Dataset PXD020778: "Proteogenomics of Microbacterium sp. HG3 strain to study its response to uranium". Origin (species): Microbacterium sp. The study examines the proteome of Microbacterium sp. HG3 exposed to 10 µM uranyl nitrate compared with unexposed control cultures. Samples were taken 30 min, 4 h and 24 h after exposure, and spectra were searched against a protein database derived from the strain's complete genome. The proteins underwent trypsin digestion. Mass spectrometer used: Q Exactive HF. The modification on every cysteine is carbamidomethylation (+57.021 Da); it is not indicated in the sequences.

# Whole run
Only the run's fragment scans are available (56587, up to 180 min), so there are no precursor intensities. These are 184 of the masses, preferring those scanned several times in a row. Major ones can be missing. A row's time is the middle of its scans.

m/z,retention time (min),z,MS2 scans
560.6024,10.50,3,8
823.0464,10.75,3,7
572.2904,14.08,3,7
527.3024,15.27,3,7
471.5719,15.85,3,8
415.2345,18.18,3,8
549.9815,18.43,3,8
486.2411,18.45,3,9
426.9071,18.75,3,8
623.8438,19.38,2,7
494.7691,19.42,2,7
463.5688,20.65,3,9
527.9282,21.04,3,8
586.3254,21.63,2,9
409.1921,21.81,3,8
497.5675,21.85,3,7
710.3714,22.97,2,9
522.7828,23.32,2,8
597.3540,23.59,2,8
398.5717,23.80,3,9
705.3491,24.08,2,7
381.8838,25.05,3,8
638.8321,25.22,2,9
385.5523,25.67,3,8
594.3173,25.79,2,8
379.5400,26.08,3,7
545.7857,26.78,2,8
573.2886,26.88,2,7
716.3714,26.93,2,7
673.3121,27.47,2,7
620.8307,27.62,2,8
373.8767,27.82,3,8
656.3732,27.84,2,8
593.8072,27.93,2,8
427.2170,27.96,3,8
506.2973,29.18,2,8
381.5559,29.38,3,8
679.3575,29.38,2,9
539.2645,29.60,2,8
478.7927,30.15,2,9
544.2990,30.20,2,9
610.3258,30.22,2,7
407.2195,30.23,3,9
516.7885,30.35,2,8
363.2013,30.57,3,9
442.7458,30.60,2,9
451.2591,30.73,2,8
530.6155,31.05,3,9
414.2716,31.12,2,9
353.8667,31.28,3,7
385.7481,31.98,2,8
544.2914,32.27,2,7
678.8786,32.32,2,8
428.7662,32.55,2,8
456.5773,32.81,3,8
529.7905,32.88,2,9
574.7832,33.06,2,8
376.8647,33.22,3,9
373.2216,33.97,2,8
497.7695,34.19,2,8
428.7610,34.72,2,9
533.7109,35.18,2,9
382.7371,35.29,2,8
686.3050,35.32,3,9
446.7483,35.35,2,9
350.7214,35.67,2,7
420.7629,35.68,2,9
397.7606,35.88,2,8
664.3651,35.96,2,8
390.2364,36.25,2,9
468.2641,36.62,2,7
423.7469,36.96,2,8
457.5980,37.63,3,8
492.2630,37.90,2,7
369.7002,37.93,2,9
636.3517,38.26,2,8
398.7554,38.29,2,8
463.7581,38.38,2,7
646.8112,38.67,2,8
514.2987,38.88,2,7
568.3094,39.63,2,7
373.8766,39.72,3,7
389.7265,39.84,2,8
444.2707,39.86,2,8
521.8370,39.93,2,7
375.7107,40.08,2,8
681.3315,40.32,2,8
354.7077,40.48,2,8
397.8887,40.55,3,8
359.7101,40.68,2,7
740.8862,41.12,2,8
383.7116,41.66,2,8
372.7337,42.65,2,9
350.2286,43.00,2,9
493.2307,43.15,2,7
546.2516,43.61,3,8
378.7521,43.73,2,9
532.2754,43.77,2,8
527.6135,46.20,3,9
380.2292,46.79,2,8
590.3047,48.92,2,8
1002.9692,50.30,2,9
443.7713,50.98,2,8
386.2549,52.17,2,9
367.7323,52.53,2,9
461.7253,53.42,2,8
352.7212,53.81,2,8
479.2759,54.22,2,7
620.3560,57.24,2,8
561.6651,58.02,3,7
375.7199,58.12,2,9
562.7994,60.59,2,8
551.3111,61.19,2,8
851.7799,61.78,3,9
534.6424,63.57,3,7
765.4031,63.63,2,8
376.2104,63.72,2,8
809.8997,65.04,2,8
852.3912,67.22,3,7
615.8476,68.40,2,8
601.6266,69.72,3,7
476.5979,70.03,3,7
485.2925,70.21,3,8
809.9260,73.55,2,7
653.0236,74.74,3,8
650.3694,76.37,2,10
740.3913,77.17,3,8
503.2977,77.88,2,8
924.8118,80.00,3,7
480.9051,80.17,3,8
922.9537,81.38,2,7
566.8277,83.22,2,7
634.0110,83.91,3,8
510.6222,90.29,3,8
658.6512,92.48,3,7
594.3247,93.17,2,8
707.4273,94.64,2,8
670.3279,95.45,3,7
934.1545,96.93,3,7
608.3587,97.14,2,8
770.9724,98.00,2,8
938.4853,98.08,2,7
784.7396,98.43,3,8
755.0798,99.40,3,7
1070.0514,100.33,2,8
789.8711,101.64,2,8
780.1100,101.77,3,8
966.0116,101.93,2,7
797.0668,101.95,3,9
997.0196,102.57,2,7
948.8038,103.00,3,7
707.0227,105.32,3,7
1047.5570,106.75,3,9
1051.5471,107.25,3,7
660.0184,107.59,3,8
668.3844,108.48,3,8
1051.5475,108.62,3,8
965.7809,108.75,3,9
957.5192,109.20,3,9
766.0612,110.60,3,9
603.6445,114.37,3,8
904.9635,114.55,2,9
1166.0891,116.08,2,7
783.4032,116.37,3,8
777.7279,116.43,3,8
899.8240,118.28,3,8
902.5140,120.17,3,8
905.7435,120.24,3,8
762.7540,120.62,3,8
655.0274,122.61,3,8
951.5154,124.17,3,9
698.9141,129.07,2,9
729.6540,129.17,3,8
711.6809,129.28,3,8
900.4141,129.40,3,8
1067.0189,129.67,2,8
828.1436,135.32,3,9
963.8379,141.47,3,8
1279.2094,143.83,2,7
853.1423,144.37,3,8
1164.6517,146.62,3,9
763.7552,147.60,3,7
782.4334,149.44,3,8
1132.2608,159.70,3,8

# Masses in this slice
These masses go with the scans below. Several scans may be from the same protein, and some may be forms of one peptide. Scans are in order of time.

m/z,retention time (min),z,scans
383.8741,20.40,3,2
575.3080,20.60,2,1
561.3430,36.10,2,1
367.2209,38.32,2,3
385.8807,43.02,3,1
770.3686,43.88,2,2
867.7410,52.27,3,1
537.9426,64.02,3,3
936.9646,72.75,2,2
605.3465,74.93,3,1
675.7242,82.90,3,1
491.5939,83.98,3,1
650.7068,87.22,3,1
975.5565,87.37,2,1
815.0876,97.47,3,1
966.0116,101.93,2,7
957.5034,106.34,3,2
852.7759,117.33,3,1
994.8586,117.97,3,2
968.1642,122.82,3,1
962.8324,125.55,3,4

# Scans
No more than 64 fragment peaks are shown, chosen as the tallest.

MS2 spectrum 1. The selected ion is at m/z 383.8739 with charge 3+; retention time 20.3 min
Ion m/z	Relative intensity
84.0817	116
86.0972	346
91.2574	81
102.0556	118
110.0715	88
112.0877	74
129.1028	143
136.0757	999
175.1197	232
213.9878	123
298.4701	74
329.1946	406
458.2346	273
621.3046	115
Call: MKAVVYEGPR
Probability: 0.90
Fragment ions:
imm K-NH3	84.0817
imm E	102.0556
imm R-NH3	112.0877
imm Y	136.0757
y(1)	175.1197
y(3)	329.1946
y(4)	458.2346
y(5)	621.3046

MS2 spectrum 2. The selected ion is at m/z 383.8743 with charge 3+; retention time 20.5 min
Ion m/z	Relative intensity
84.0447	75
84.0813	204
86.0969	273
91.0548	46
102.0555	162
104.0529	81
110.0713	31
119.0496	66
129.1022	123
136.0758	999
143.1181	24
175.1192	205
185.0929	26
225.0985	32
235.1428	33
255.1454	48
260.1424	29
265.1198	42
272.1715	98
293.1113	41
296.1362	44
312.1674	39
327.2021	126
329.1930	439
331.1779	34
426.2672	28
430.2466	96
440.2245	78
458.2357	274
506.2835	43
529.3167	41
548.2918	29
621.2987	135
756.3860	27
The same precursor as scan 1 and at about the same time. The peaks in common include that scan's y(1), y(3), y(4) and y(5).
Call: MKAVVYEGPR
Probability: 0.98
Fragment ions:
imm E-H2O	84.0447
imm K-NH3	84.0813
imm E	102.0555
imm M	104.0529
imm Y	136.0758
y(1)	175.1192
y(2)-NH3	255.1454
b(2)	260.1424
internal YE-CO	265.1198
y(2)	272.1715
internal YE	293.1113
y(3)-NH3	312.1674
y(3)	329.1930
b(3)	331.1779
b(4)	430.2466
y(4)-H2O	440.2245
y(4)	458.2357
b(5)	529.3167
y(5)	621.2987

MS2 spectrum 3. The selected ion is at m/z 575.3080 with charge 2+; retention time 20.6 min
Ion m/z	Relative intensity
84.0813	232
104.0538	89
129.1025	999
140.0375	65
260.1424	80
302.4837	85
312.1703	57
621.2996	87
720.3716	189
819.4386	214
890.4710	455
Call: MKAVVYEGPR
Probability: 0.90
Fragment ions:
imm K-NH3	84.0813
imm M	104.0538
b(2)	260.1424
y(3)-NH3	312.1703
y(5)	621.2996
y(6)	720.3716
y(7)	819.4386
y(8)	890.4710

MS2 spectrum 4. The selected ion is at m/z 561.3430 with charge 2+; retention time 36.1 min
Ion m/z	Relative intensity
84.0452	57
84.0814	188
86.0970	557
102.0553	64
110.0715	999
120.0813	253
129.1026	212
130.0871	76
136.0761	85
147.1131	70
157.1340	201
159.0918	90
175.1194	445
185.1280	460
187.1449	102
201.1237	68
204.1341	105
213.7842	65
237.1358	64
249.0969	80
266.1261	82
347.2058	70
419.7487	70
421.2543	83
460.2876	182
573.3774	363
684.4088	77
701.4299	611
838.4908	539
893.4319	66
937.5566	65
Call: LAVHQLLATR
Probability: 0.99
Protein: rRNA small subunit methyltransferase B (F6W70_08435, A0AAD3X637, Microbacterium maritypicum)
Fragment ions:
imm Q-NH3	84.0452
imm L/I	86.0970
imm H	110.0715
a(2)	157.1340
y(1)	175.1194
b(2)	185.1280
internal VH	237.1358
internal HQ	266.1261
y(3)	347.2058
y(7)^2	419.7487
b(4)	421.2543
y(4)	460.2876
y(5)	573.3774
y(6)-NH3	684.4088
y(6)	701.4299
y(7)	838.4908
y(8)	937.5566

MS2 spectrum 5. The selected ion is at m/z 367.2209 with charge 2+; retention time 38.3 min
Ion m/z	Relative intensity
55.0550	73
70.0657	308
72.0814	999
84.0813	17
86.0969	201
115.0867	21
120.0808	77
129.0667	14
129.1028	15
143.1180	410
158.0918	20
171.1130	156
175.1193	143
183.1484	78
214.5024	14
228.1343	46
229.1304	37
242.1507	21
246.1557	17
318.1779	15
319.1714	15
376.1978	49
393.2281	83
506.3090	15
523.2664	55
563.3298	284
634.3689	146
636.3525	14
Call: VAGLFAR
Probability: 0.99
Protein: Acetolactate synthase small subunit (ilvN, A0ACD4B1K7, Microbacterium maritypicum)
Fragment ions:
imm V	72.0814
imm L/I	86.0969
imm F	120.0808
internal AG	129.0667
a(2)	143.1180
y(1)-NH3	158.0918
b(2)	171.1130
y(1)	175.1193
b(3)	228.1343
y(2)-NH3	229.1304
internal AGL	242.1507
y(2)	246.1557
y(3)-NH3	376.1978
y(3)	393.2281
y(4)	506.3090
y(5)	563.3298
y(6)	634.3689

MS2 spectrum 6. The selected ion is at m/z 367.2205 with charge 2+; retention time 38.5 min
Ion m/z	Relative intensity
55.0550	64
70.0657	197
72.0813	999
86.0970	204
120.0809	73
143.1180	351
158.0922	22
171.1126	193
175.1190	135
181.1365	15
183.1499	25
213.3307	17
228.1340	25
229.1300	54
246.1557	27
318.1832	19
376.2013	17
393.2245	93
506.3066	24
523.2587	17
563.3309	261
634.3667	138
The same precursor as scan 5 and at about the same time. Recurring here: that scan's b(2), b(3), y(1), y(2), y(3), y(4), y(5) and y(6).
Call: VAGLFAR
Probability: 0.99
Protein: Acetolactate synthase small subunit (ilvN, A0ACD4B1K7, Microbacterium maritypicum)
Fragment ions:
imm V	72.0813
imm L/I	86.0970
imm F	120.0809
a(2)	143.1180
y(1)-NH3	158.0922
b(2)	171.1126
y(1)	175.1190
b(3)	228.1340
y(2)-NH3	229.1300
y(2)	246.1557
internal GLF	318.1832
y(3)-NH3	376.2013
y(3)	393.2245
y(4)	506.3066
y(5)	563.3309
y(6)	634.3667

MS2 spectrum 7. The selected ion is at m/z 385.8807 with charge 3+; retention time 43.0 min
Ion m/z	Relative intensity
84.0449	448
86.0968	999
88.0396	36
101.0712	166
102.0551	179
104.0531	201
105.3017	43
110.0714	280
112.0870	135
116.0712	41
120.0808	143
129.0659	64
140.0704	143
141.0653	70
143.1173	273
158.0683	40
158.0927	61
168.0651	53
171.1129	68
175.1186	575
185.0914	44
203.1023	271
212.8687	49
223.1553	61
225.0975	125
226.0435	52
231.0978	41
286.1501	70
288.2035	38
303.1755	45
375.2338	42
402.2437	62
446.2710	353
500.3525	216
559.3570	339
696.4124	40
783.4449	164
Call: AGIMSHIASIR
Probability: 0.98
Protein: Dipeptidase (MLI01_10630, A0A4Y4B359, Microbacterium maritypicum)
Fragment ions:
imm L/I	86.0968
a(2)	101.0712
imm M	104.0531
imm H	110.0714
imm R-NH3	112.0870
b(2)	129.0659
internal GI-CO	143.1173
y(1)-NH3	158.0927
internal GI	171.1129
y(1)	175.1186
internal SH	225.0975
y(2)	288.2035
y(3)	375.2338
y(4)	446.2710
y(5)	559.3570
y(6)	696.4124
y(7)	783.4449

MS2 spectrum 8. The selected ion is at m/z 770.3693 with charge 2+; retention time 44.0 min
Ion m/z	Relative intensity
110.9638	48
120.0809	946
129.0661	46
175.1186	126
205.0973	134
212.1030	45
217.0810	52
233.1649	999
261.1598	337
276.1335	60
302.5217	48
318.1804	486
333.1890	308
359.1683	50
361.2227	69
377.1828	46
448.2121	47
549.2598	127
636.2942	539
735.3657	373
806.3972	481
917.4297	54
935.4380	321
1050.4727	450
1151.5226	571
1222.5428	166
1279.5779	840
Call: LFGATDEAVSTDSAR
Probability: 0.99
Fragment ions:
imm F	120.0809
internal GA	129.0661
y(1)	175.1186
internal FG	205.0973
internal TD	217.0810
a(2)	233.1649
b(2)	261.1598
internal FGA	276.1335
b(3)	318.1804
y(3)	333.1890
internal FGAT	377.1828
y(4)	448.2121
y(5)	549.2598
y(6)	636.2942
y(7)	735.3657
y(8)	806.3972
y(9)-H2O	917.4297
y(9)	935.4380
y(10)	1050.4727
y(11)	1151.5226
y(12)	1222.5428
y(13)	1279.5779

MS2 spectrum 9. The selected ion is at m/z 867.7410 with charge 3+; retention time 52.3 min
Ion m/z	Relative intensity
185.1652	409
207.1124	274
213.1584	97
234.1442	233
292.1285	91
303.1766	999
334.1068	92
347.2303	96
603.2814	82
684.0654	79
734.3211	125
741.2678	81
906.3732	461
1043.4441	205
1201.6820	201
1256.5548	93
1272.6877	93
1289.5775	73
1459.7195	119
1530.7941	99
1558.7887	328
Call: LVDELSDRGFNVGGVHGDMGQDQR
Probability: 0.90
Fragment ions:
a(2)	185.1652
b(2)	213.1584
y(2)	303.1766
y(5)	603.2814
y(6)	734.3211
y(8)	906.3732
y(9)	1043.4441
y(12)	1256.5548
b(14)	1459.7195
a(15)	1530.7941
b(15)	1558.7887

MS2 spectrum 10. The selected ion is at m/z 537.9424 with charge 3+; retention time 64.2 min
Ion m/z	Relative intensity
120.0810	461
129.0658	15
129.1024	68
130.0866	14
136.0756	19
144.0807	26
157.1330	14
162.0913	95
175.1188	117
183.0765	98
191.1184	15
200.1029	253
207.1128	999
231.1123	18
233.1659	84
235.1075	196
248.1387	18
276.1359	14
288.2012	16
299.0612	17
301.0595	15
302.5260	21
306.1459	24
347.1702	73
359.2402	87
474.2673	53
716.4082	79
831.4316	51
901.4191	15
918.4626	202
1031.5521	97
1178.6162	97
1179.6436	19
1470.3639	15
Call: SFAQFLSDNKDALR
Probability: 0.99
Protein: Dipeptidase (MLI01_10630, A0A4Y4B359, Microbacterium maritypicum)
Fragment ions:
imm F	120.0810
y(1)	175.1188
internal AQ	200.1029
a(2)	207.1128
b(2)	235.1075
internal QF-CO	248.1387
internal QF	276.1359
y(2)	288.2012
b(3)	306.1459
internal FAQ	347.1702
y(3)	359.2402
y(4)	474.2673
y(6)	716.4082
y(7)	831.4316
y(8)	918.4626
y(9)	1031.5521
y(10)	1178.6162

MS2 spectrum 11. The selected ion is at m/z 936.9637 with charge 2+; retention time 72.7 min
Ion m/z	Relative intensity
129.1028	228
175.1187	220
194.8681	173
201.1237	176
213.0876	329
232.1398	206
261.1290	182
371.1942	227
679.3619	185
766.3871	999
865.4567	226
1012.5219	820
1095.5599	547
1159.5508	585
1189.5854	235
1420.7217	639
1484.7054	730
Call: LSTSPDIM[+15.9949]FVSGQTAFR
Probability: 0.99
Fragment ions:
y(1)	175.1187
b(2)	201.1237
internal PD	213.0876
internal IM[+15.9949]	261.1290
b(4)-H2O	371.1942
y(6)	679.3619
y(7)	766.3871
y(8)	865.4567
y(9)	1012.5219
y(10)-CH4SO	1095.5599
y(10)	1159.5508
y(13)-CH4SO	1420.7217
y(13)	1484.7054

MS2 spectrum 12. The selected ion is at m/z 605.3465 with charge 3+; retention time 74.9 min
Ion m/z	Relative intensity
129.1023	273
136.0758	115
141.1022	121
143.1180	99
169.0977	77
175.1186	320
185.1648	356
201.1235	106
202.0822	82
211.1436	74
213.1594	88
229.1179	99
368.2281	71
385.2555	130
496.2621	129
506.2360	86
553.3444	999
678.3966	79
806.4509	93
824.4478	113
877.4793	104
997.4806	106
Call: GLTAHVVQALDGVPAPLR
Probability: 0.90
Fragment ions:
internal PA-CO	141.1022
a(2)	143.1180
internal PA	169.0977
y(1)	175.1186
internal LD-CO	201.1235
internal PL	211.1436
internal LD	229.1179
y(3)-NH3	368.2281
y(3)	385.2555
y(5)	553.3444
b(7)	678.3966
b(8)	806.4509
b(9)	877.4793

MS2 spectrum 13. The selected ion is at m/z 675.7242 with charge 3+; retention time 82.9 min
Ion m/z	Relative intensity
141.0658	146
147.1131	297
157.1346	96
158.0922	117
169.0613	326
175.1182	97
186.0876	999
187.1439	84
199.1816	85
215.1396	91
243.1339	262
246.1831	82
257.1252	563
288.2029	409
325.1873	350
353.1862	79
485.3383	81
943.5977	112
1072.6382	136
Call: ANALLELDIEGKSQLALVK
Probability: 0.90
Fragment ions:
y(1)	147.1131
a(2)	158.0922
b(2)-NH3	169.0613
b(2)	186.0876
internal LE-CO	215.1396
internal LE	243.1339
y(2)	246.1831
b(3)	257.1252
b(4)-NH3	353.1862
y(9)	943.5977
y(10)	1072.6382

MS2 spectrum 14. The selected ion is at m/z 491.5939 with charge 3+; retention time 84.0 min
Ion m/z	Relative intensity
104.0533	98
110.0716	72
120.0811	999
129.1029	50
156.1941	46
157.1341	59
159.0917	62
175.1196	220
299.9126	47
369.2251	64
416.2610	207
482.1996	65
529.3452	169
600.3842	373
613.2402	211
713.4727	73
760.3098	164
Call: HGTDAMFLALLQR
Probability: 0.99
Protein: rRNA small subunit methyltransferase B (F6W70_08435, A0AAD3X637, Microbacterium maritypicum)
Fragment ions:
imm M	104.0533
imm H	110.0716
imm F	120.0811
y(1)	175.1196
y(3)	416.2610
b(5)	482.1996
y(4)	529.3452
y(5)	600.3842
b(6)	613.2402
y(6)	713.4727
b(7)	760.3098

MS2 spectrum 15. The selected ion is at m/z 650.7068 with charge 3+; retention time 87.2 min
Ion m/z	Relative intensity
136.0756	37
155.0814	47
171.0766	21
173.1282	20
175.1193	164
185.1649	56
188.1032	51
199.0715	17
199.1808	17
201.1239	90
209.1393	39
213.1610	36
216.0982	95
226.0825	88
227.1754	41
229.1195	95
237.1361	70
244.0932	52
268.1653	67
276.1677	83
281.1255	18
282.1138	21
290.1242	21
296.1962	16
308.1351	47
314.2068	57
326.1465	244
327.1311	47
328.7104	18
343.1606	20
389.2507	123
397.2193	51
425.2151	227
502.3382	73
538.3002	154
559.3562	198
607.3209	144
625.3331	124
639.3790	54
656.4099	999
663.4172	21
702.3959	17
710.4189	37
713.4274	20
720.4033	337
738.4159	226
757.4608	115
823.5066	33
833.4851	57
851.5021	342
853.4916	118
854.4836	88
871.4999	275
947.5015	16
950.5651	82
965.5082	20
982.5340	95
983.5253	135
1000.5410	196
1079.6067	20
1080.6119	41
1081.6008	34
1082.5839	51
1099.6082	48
Call: STHVLSLLVENTPGLLTR
Probability: 0.99
Protein: Acetolactate synthase small subunit (ilvN, A0ACD4B1K7, Microbacterium maritypicum)
Fragment ions:
internal PG	155.0814
b(2)-H2O	171.0766
internal LS-CO	173.1282
y(1)	175.1193
internal VL-CO	185.1649
internal NT-CO	188.1032
internal LL-CO	199.1808
internal LS	201.1239
internal HV-CO	209.1393
internal VL	213.1610
internal NT	216.0982
internal EN-H2O	226.0825
internal LL	227.1754
internal VE	229.1195
internal HV	237.1361
internal EN	244.0932
internal PGL	268.1653
y(2)	276.1677
internal LSL-H2O	296.1962
b(3)-H2O	308.1351
internal LSL	314.2068
b(3)	326.1465
y(6)^2	328.7104
internal VEN	343.1606
y(3)	389.2507
a(4)	397.2193
b(4)	425.2151
y(4)	502.3382
b(5)	538.3002
y(5)	559.3562
b(6)-H2O	607.3209
b(6)	625.3331
y(6)-NH3	639.3790
y(6)	656.4099
a(7)	710.4189
b(7)-H2O	720.4033
b(7)	738.4159
y(7)	757.4608
a(8)	823.5066
b(8)-H2O	833.4851
b(8)	851.5021
y(8)-H2O	853.4916
y(8)-NH3	854.4836
y(8)	871.4999
b(9)	950.5651
y(9)-H2O	982.5340
y(9)-NH3	983.5253
y(9)	1000.5410
b(10)	1079.6067
y(10)-H2O	1081.6008
y(10)-NH3	1082.5839
y(10)	1099.6082

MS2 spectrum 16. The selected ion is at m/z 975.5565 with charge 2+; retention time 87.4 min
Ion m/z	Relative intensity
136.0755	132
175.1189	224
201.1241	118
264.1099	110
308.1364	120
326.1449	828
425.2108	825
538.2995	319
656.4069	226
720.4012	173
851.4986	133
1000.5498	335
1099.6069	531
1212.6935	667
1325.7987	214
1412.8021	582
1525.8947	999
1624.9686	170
The same neutral mass as scan 15, in a different charge state and at about the same time. Shared peaks include that scan's b(3), b(4), b(5), b(8), y(1), y(6), y(9) and y(10).
Call: STHVLSLLVENTPGLLTR
Probability: 0.99
Protein: Acetolactate synthase small subunit (ilvN, A0ACD4B1K7, Microbacterium maritypicum)
Fragment ions:
y(1)	175.1189
internal LS	201.1241
b(3)-H2O	308.1364
b(3)	326.1449
b(4)	425.2108
b(5)	538.2995
y(6)	656.4069
b(7)-H2O	720.4012
b(8)	851.4986
y(9)	1000.5498
y(10)	1099.6069
y(11)	1212.6935
y(12)	1325.7987
y(13)	1412.8021
y(14)	1525.8947
y(15)	1624.9686

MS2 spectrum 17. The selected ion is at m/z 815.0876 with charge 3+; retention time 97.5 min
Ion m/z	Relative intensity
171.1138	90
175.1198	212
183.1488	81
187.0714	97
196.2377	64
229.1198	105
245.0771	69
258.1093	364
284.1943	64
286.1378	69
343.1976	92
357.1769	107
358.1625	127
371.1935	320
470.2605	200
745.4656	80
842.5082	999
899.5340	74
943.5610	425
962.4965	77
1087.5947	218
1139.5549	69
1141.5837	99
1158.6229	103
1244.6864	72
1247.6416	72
Call: ADAIVVADSGNWDSVTPGLTVSLR
Probability: 0.90
Protein: Dipeptidase (MLI01_10630, A0A4Y4B359, Microbacterium maritypicum)
Fragment ions:
internal VA	171.1138
y(1)	175.1198
b(2)	187.0714
b(3)	258.1093
internal VAD	286.1378
a(4)	343.1976
b(4)	371.1935
b(5)	470.2605
y(7)	745.4656
y(8)	842.5082
y(9)	943.5610
y(12)	1244.6864

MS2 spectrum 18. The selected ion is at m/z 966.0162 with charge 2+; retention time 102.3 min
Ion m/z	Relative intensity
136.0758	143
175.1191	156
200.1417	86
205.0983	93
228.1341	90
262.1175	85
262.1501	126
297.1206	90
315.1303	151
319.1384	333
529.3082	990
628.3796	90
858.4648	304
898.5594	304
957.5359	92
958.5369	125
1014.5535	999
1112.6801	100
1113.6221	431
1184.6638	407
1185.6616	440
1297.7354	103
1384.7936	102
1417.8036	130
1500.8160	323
Call: GFNIDSLAVGVTEVPGISR
Probability: 0.99
Protein: Acetolactate synthase small subunit (ilvN, A0ACD4B1K7, Microbacterium maritypicum)
Fragment ions:
y(1)	175.1191
b(2)	205.0983
internal NI	228.1341
internal FN	262.1175
y(2)	262.1501
b(3)	319.1384
y(5)	529.3082
y(6)	628.3796
y(8)	858.4648
y(9)	957.5359
y(10)	1014.5535
y(11)	1113.6221
y(12)	1184.6638
y(12) iso1	1185.6616
y(13)	1297.7354
y(14)	1384.7936

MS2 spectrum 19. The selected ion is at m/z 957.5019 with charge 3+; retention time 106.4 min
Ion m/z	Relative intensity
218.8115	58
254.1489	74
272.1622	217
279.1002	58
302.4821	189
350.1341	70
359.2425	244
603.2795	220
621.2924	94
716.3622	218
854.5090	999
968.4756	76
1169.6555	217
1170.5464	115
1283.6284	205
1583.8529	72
Call: LGTYDAIIAAAADRSPDSIDPAVLDALR
Probability: 0.60
Protein: rRNA small subunit methyltransferase B (F6W70_08435, A0AAD3X637, Microbacterium maritypicum), if the peptide is right
Fragment ions:
b(3)-H2O	254.1489
b(3)	272.1622
internal YD	279.1002
internal YDA	350.1341
y(3)	359.2425
b(6)-H2O	603.2795
b(6)	621.2924
b(7)-H2O	716.3622
y(8)	854.5090
y(11)	1169.6555

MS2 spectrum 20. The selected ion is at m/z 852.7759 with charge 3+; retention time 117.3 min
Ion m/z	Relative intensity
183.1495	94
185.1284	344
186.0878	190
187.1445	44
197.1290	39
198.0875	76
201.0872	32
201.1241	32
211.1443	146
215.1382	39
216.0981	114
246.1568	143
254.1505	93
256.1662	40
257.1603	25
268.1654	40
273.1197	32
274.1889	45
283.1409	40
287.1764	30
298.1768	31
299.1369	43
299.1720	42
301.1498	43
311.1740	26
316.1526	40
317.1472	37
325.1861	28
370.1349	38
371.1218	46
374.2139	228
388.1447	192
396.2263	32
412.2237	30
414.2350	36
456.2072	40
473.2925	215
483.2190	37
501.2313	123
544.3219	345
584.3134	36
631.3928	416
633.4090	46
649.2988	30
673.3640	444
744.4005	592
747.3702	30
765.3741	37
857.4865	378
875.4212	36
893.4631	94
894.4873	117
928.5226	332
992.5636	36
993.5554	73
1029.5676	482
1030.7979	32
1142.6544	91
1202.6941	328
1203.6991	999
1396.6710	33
Call: IAAGTSTYGAGFTNTLTALAEAVQAR isolated at M+1
Probability: 0.95
Fragment ions:
b(2)	185.1284
internal GAG	186.0878
internal TL-CO	187.1445
internal TL-H2O	197.1290
internal TN-H2O	198.0875
internal AE	201.0872
internal TL	215.1382
internal TN	216.0981
y(2)	246.1568
b(3)	256.1662
internal TNT-H2O	299.1369
internal AVQ	299.1720
internal AAGT	301.1498
internal TNT	317.1472
y(3)	374.2139
b(5)-H2O	396.2263
b(5)	414.2350
y(5)	544.3219
y(6)	673.3640
y(7)	744.4005
b(8)-H2O	747.3702
b(8)	765.3741
y(8)	857.4865
b(10)-H2O	875.4212
y(9)	928.5226
y(10)	1029.5676
y(11)	1142.6544

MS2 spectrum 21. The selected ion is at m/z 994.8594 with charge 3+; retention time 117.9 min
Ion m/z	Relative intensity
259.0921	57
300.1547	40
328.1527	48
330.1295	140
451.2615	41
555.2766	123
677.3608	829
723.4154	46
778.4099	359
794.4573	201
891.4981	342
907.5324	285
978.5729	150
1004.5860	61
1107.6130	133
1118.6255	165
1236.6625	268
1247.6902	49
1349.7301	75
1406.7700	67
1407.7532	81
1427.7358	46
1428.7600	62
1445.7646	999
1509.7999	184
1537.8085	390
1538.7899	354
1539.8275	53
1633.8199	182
Call: AARPVVEAIAEELGMPTENLLTPEYLR
Probability: 0.99
Fragment ions:
internal EE	259.0921
internal VEA	300.1547
internal PTE	328.1527
internal AEE	330.1295
y(3)	451.2615
internal PTENL	555.2766
y(5)	677.3608
b(7)	723.4154
y(6)	778.4099
b(8)	794.4573
y(7)	891.4981
b(9)	907.5324
b(10)	978.5729
y(8)	1004.5860
b(11)	1107.6130
y(9)	1118.6255
b(12)	1236.6625
b(13)	1349.7301
b(14)	1406.7700
y(12)-H2O	1427.7358
y(12)-NH3	1428.7600
y(12)	1445.7646
b(15)	1537.8085
y(14)	1633.8199

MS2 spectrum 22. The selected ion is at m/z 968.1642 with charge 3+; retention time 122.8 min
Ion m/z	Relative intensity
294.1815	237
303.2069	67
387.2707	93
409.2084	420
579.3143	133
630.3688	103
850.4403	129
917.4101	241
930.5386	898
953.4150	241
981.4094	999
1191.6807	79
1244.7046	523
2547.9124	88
Call: DAM[+15.9949]RDGYGVPPVDLGVGGSIPFIADLVR
Probability: 0.60
Protein: Dipeptidase (MLI01_10630, A0A4Y4B359, Microbacterium maritypicum), if the peptide is right
Fragment ions:
internal VPP	294.1815
y(3)	387.2707
internal PPVD	409.2084
internal PPVDLG	579.3143
b(9)-CH4SO	917.4101
y(8)	930.5386
a(9)	953.4150
b(9)	981.4094
y(12)	1244.7046

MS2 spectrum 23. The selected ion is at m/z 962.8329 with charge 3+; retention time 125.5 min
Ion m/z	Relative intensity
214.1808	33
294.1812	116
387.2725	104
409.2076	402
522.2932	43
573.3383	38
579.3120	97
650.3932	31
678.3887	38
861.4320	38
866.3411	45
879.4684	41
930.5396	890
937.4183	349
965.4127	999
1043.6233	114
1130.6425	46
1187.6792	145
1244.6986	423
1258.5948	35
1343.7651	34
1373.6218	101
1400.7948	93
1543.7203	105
Call: DAMRDGYGVPPVDLGVGGSIPFIADLVR
Probability: 0.90
Protein: Dipeptidase (MLI01_10630, A0A4Y4B359, Microbacterium maritypicum)
Fragment ions:
internal VPP	294.1812
y(3)	387.2725
internal PPVD	409.2076
internal PPVDL	522.2932
y(5)	573.3383
internal PPVDLG	579.3120
b(8)	866.3411
y(8)	930.5396
a(9)	937.4183
b(9)	965.4127
y(9)	1043.6233
y(10)	1130.6425
y(11)	1187.6792
y(12)	1244.6986
b(12)	1258.5948
y(13)	1343.7651
b(13)	1373.6218
y(14)	1400.7948
b(15)	1543.7203

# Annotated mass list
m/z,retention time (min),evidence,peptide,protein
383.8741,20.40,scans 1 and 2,MKAVVYEGPR,-
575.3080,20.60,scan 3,MKAVVYEGPR,-
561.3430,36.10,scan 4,LAVHQLLATR,rRNA small subunit methyltransferase B (A0AAD3X637)
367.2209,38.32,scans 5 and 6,VAGLFAR,ilvN
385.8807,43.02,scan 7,AGIMSHIASIR,Dipeptidase (A0A4Y4B359)
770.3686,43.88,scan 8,LFGATDEAVSTDSAR,-
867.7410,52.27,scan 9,LVDELSDRGFNVGGVHGDMGQDQR,-
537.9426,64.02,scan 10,SFAQFLSDNKDALR,Dipeptidase (A0A4Y4B359)
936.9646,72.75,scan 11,LSTSPDIM[+15.9949]FVSGQTAFR,-
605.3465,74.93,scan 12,GLTAHVVQALDGVPAPLR,-
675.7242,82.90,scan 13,ANALLELDIEGKSQLALVK,-
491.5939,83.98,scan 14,HGTDAMFLALLQR,rRNA small subunit methyltransferase B (A0AAD3X637)
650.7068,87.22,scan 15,STHVLSLLVENTPGLLTR,ilvN
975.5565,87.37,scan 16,STHVLSLLVENTPGLLTR,ilvN
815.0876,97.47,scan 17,ADAIVVADSGNWDSVTPGLTVSLR,Dipeptidase (A0A4Y4B359)
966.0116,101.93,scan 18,GFNIDSLAVGVTEVPGISR,ilvN
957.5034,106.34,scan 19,LGTYDAIIAAAADRSPDSIDPAVLDALR (uncertain),"rRNA small subunit methyltransferase B (A0AAD3X637), if the peptide is right"
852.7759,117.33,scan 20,IAAGTSTYGAGFTNTLTALAEAVQAR isolated at M+1,-
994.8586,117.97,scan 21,AARPVVEAIAEELGMPTENLLTPEYLR,-
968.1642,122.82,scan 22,DAM[+15.9949]RDGYGVPPVDLGVGGSIPFIADLVR (uncertain),"Dipeptidase (A0A4Y4B359), if the peptide is right"
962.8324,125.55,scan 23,DAMRDGYGVPPVDLGVGGSIPFIADLVR,Dipeptidase (A0A4Y4B359)

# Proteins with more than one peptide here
- Scans 4 and 14: 2 peptides of rRNA small subunit methyltransferase B (F6W70_08435, A0AAD3X637, Microbacterium maritypicum). These scans cover residues 82-91 and 438-450 of its 462 residues. Scan 19 may belong here too.
- Scans 5, 6, 15, 16 and 18: 3 peptides of Acetolactate synthase small subunit (ilvN, A0ACD4B1K7, Microbacterium maritypicum). These scans cover residues 2-26 and 28-46 of its 169 residues.
- Scans 7, 10, 17 and 23: 4 peptides of Dipeptidase (MLI01_10630, A0A4Y4B359, Microbacterium maritypicum). These scans cover residues 158-168, 196-233 and 408-435 of its 485 residues. Scan 22 may belong here too.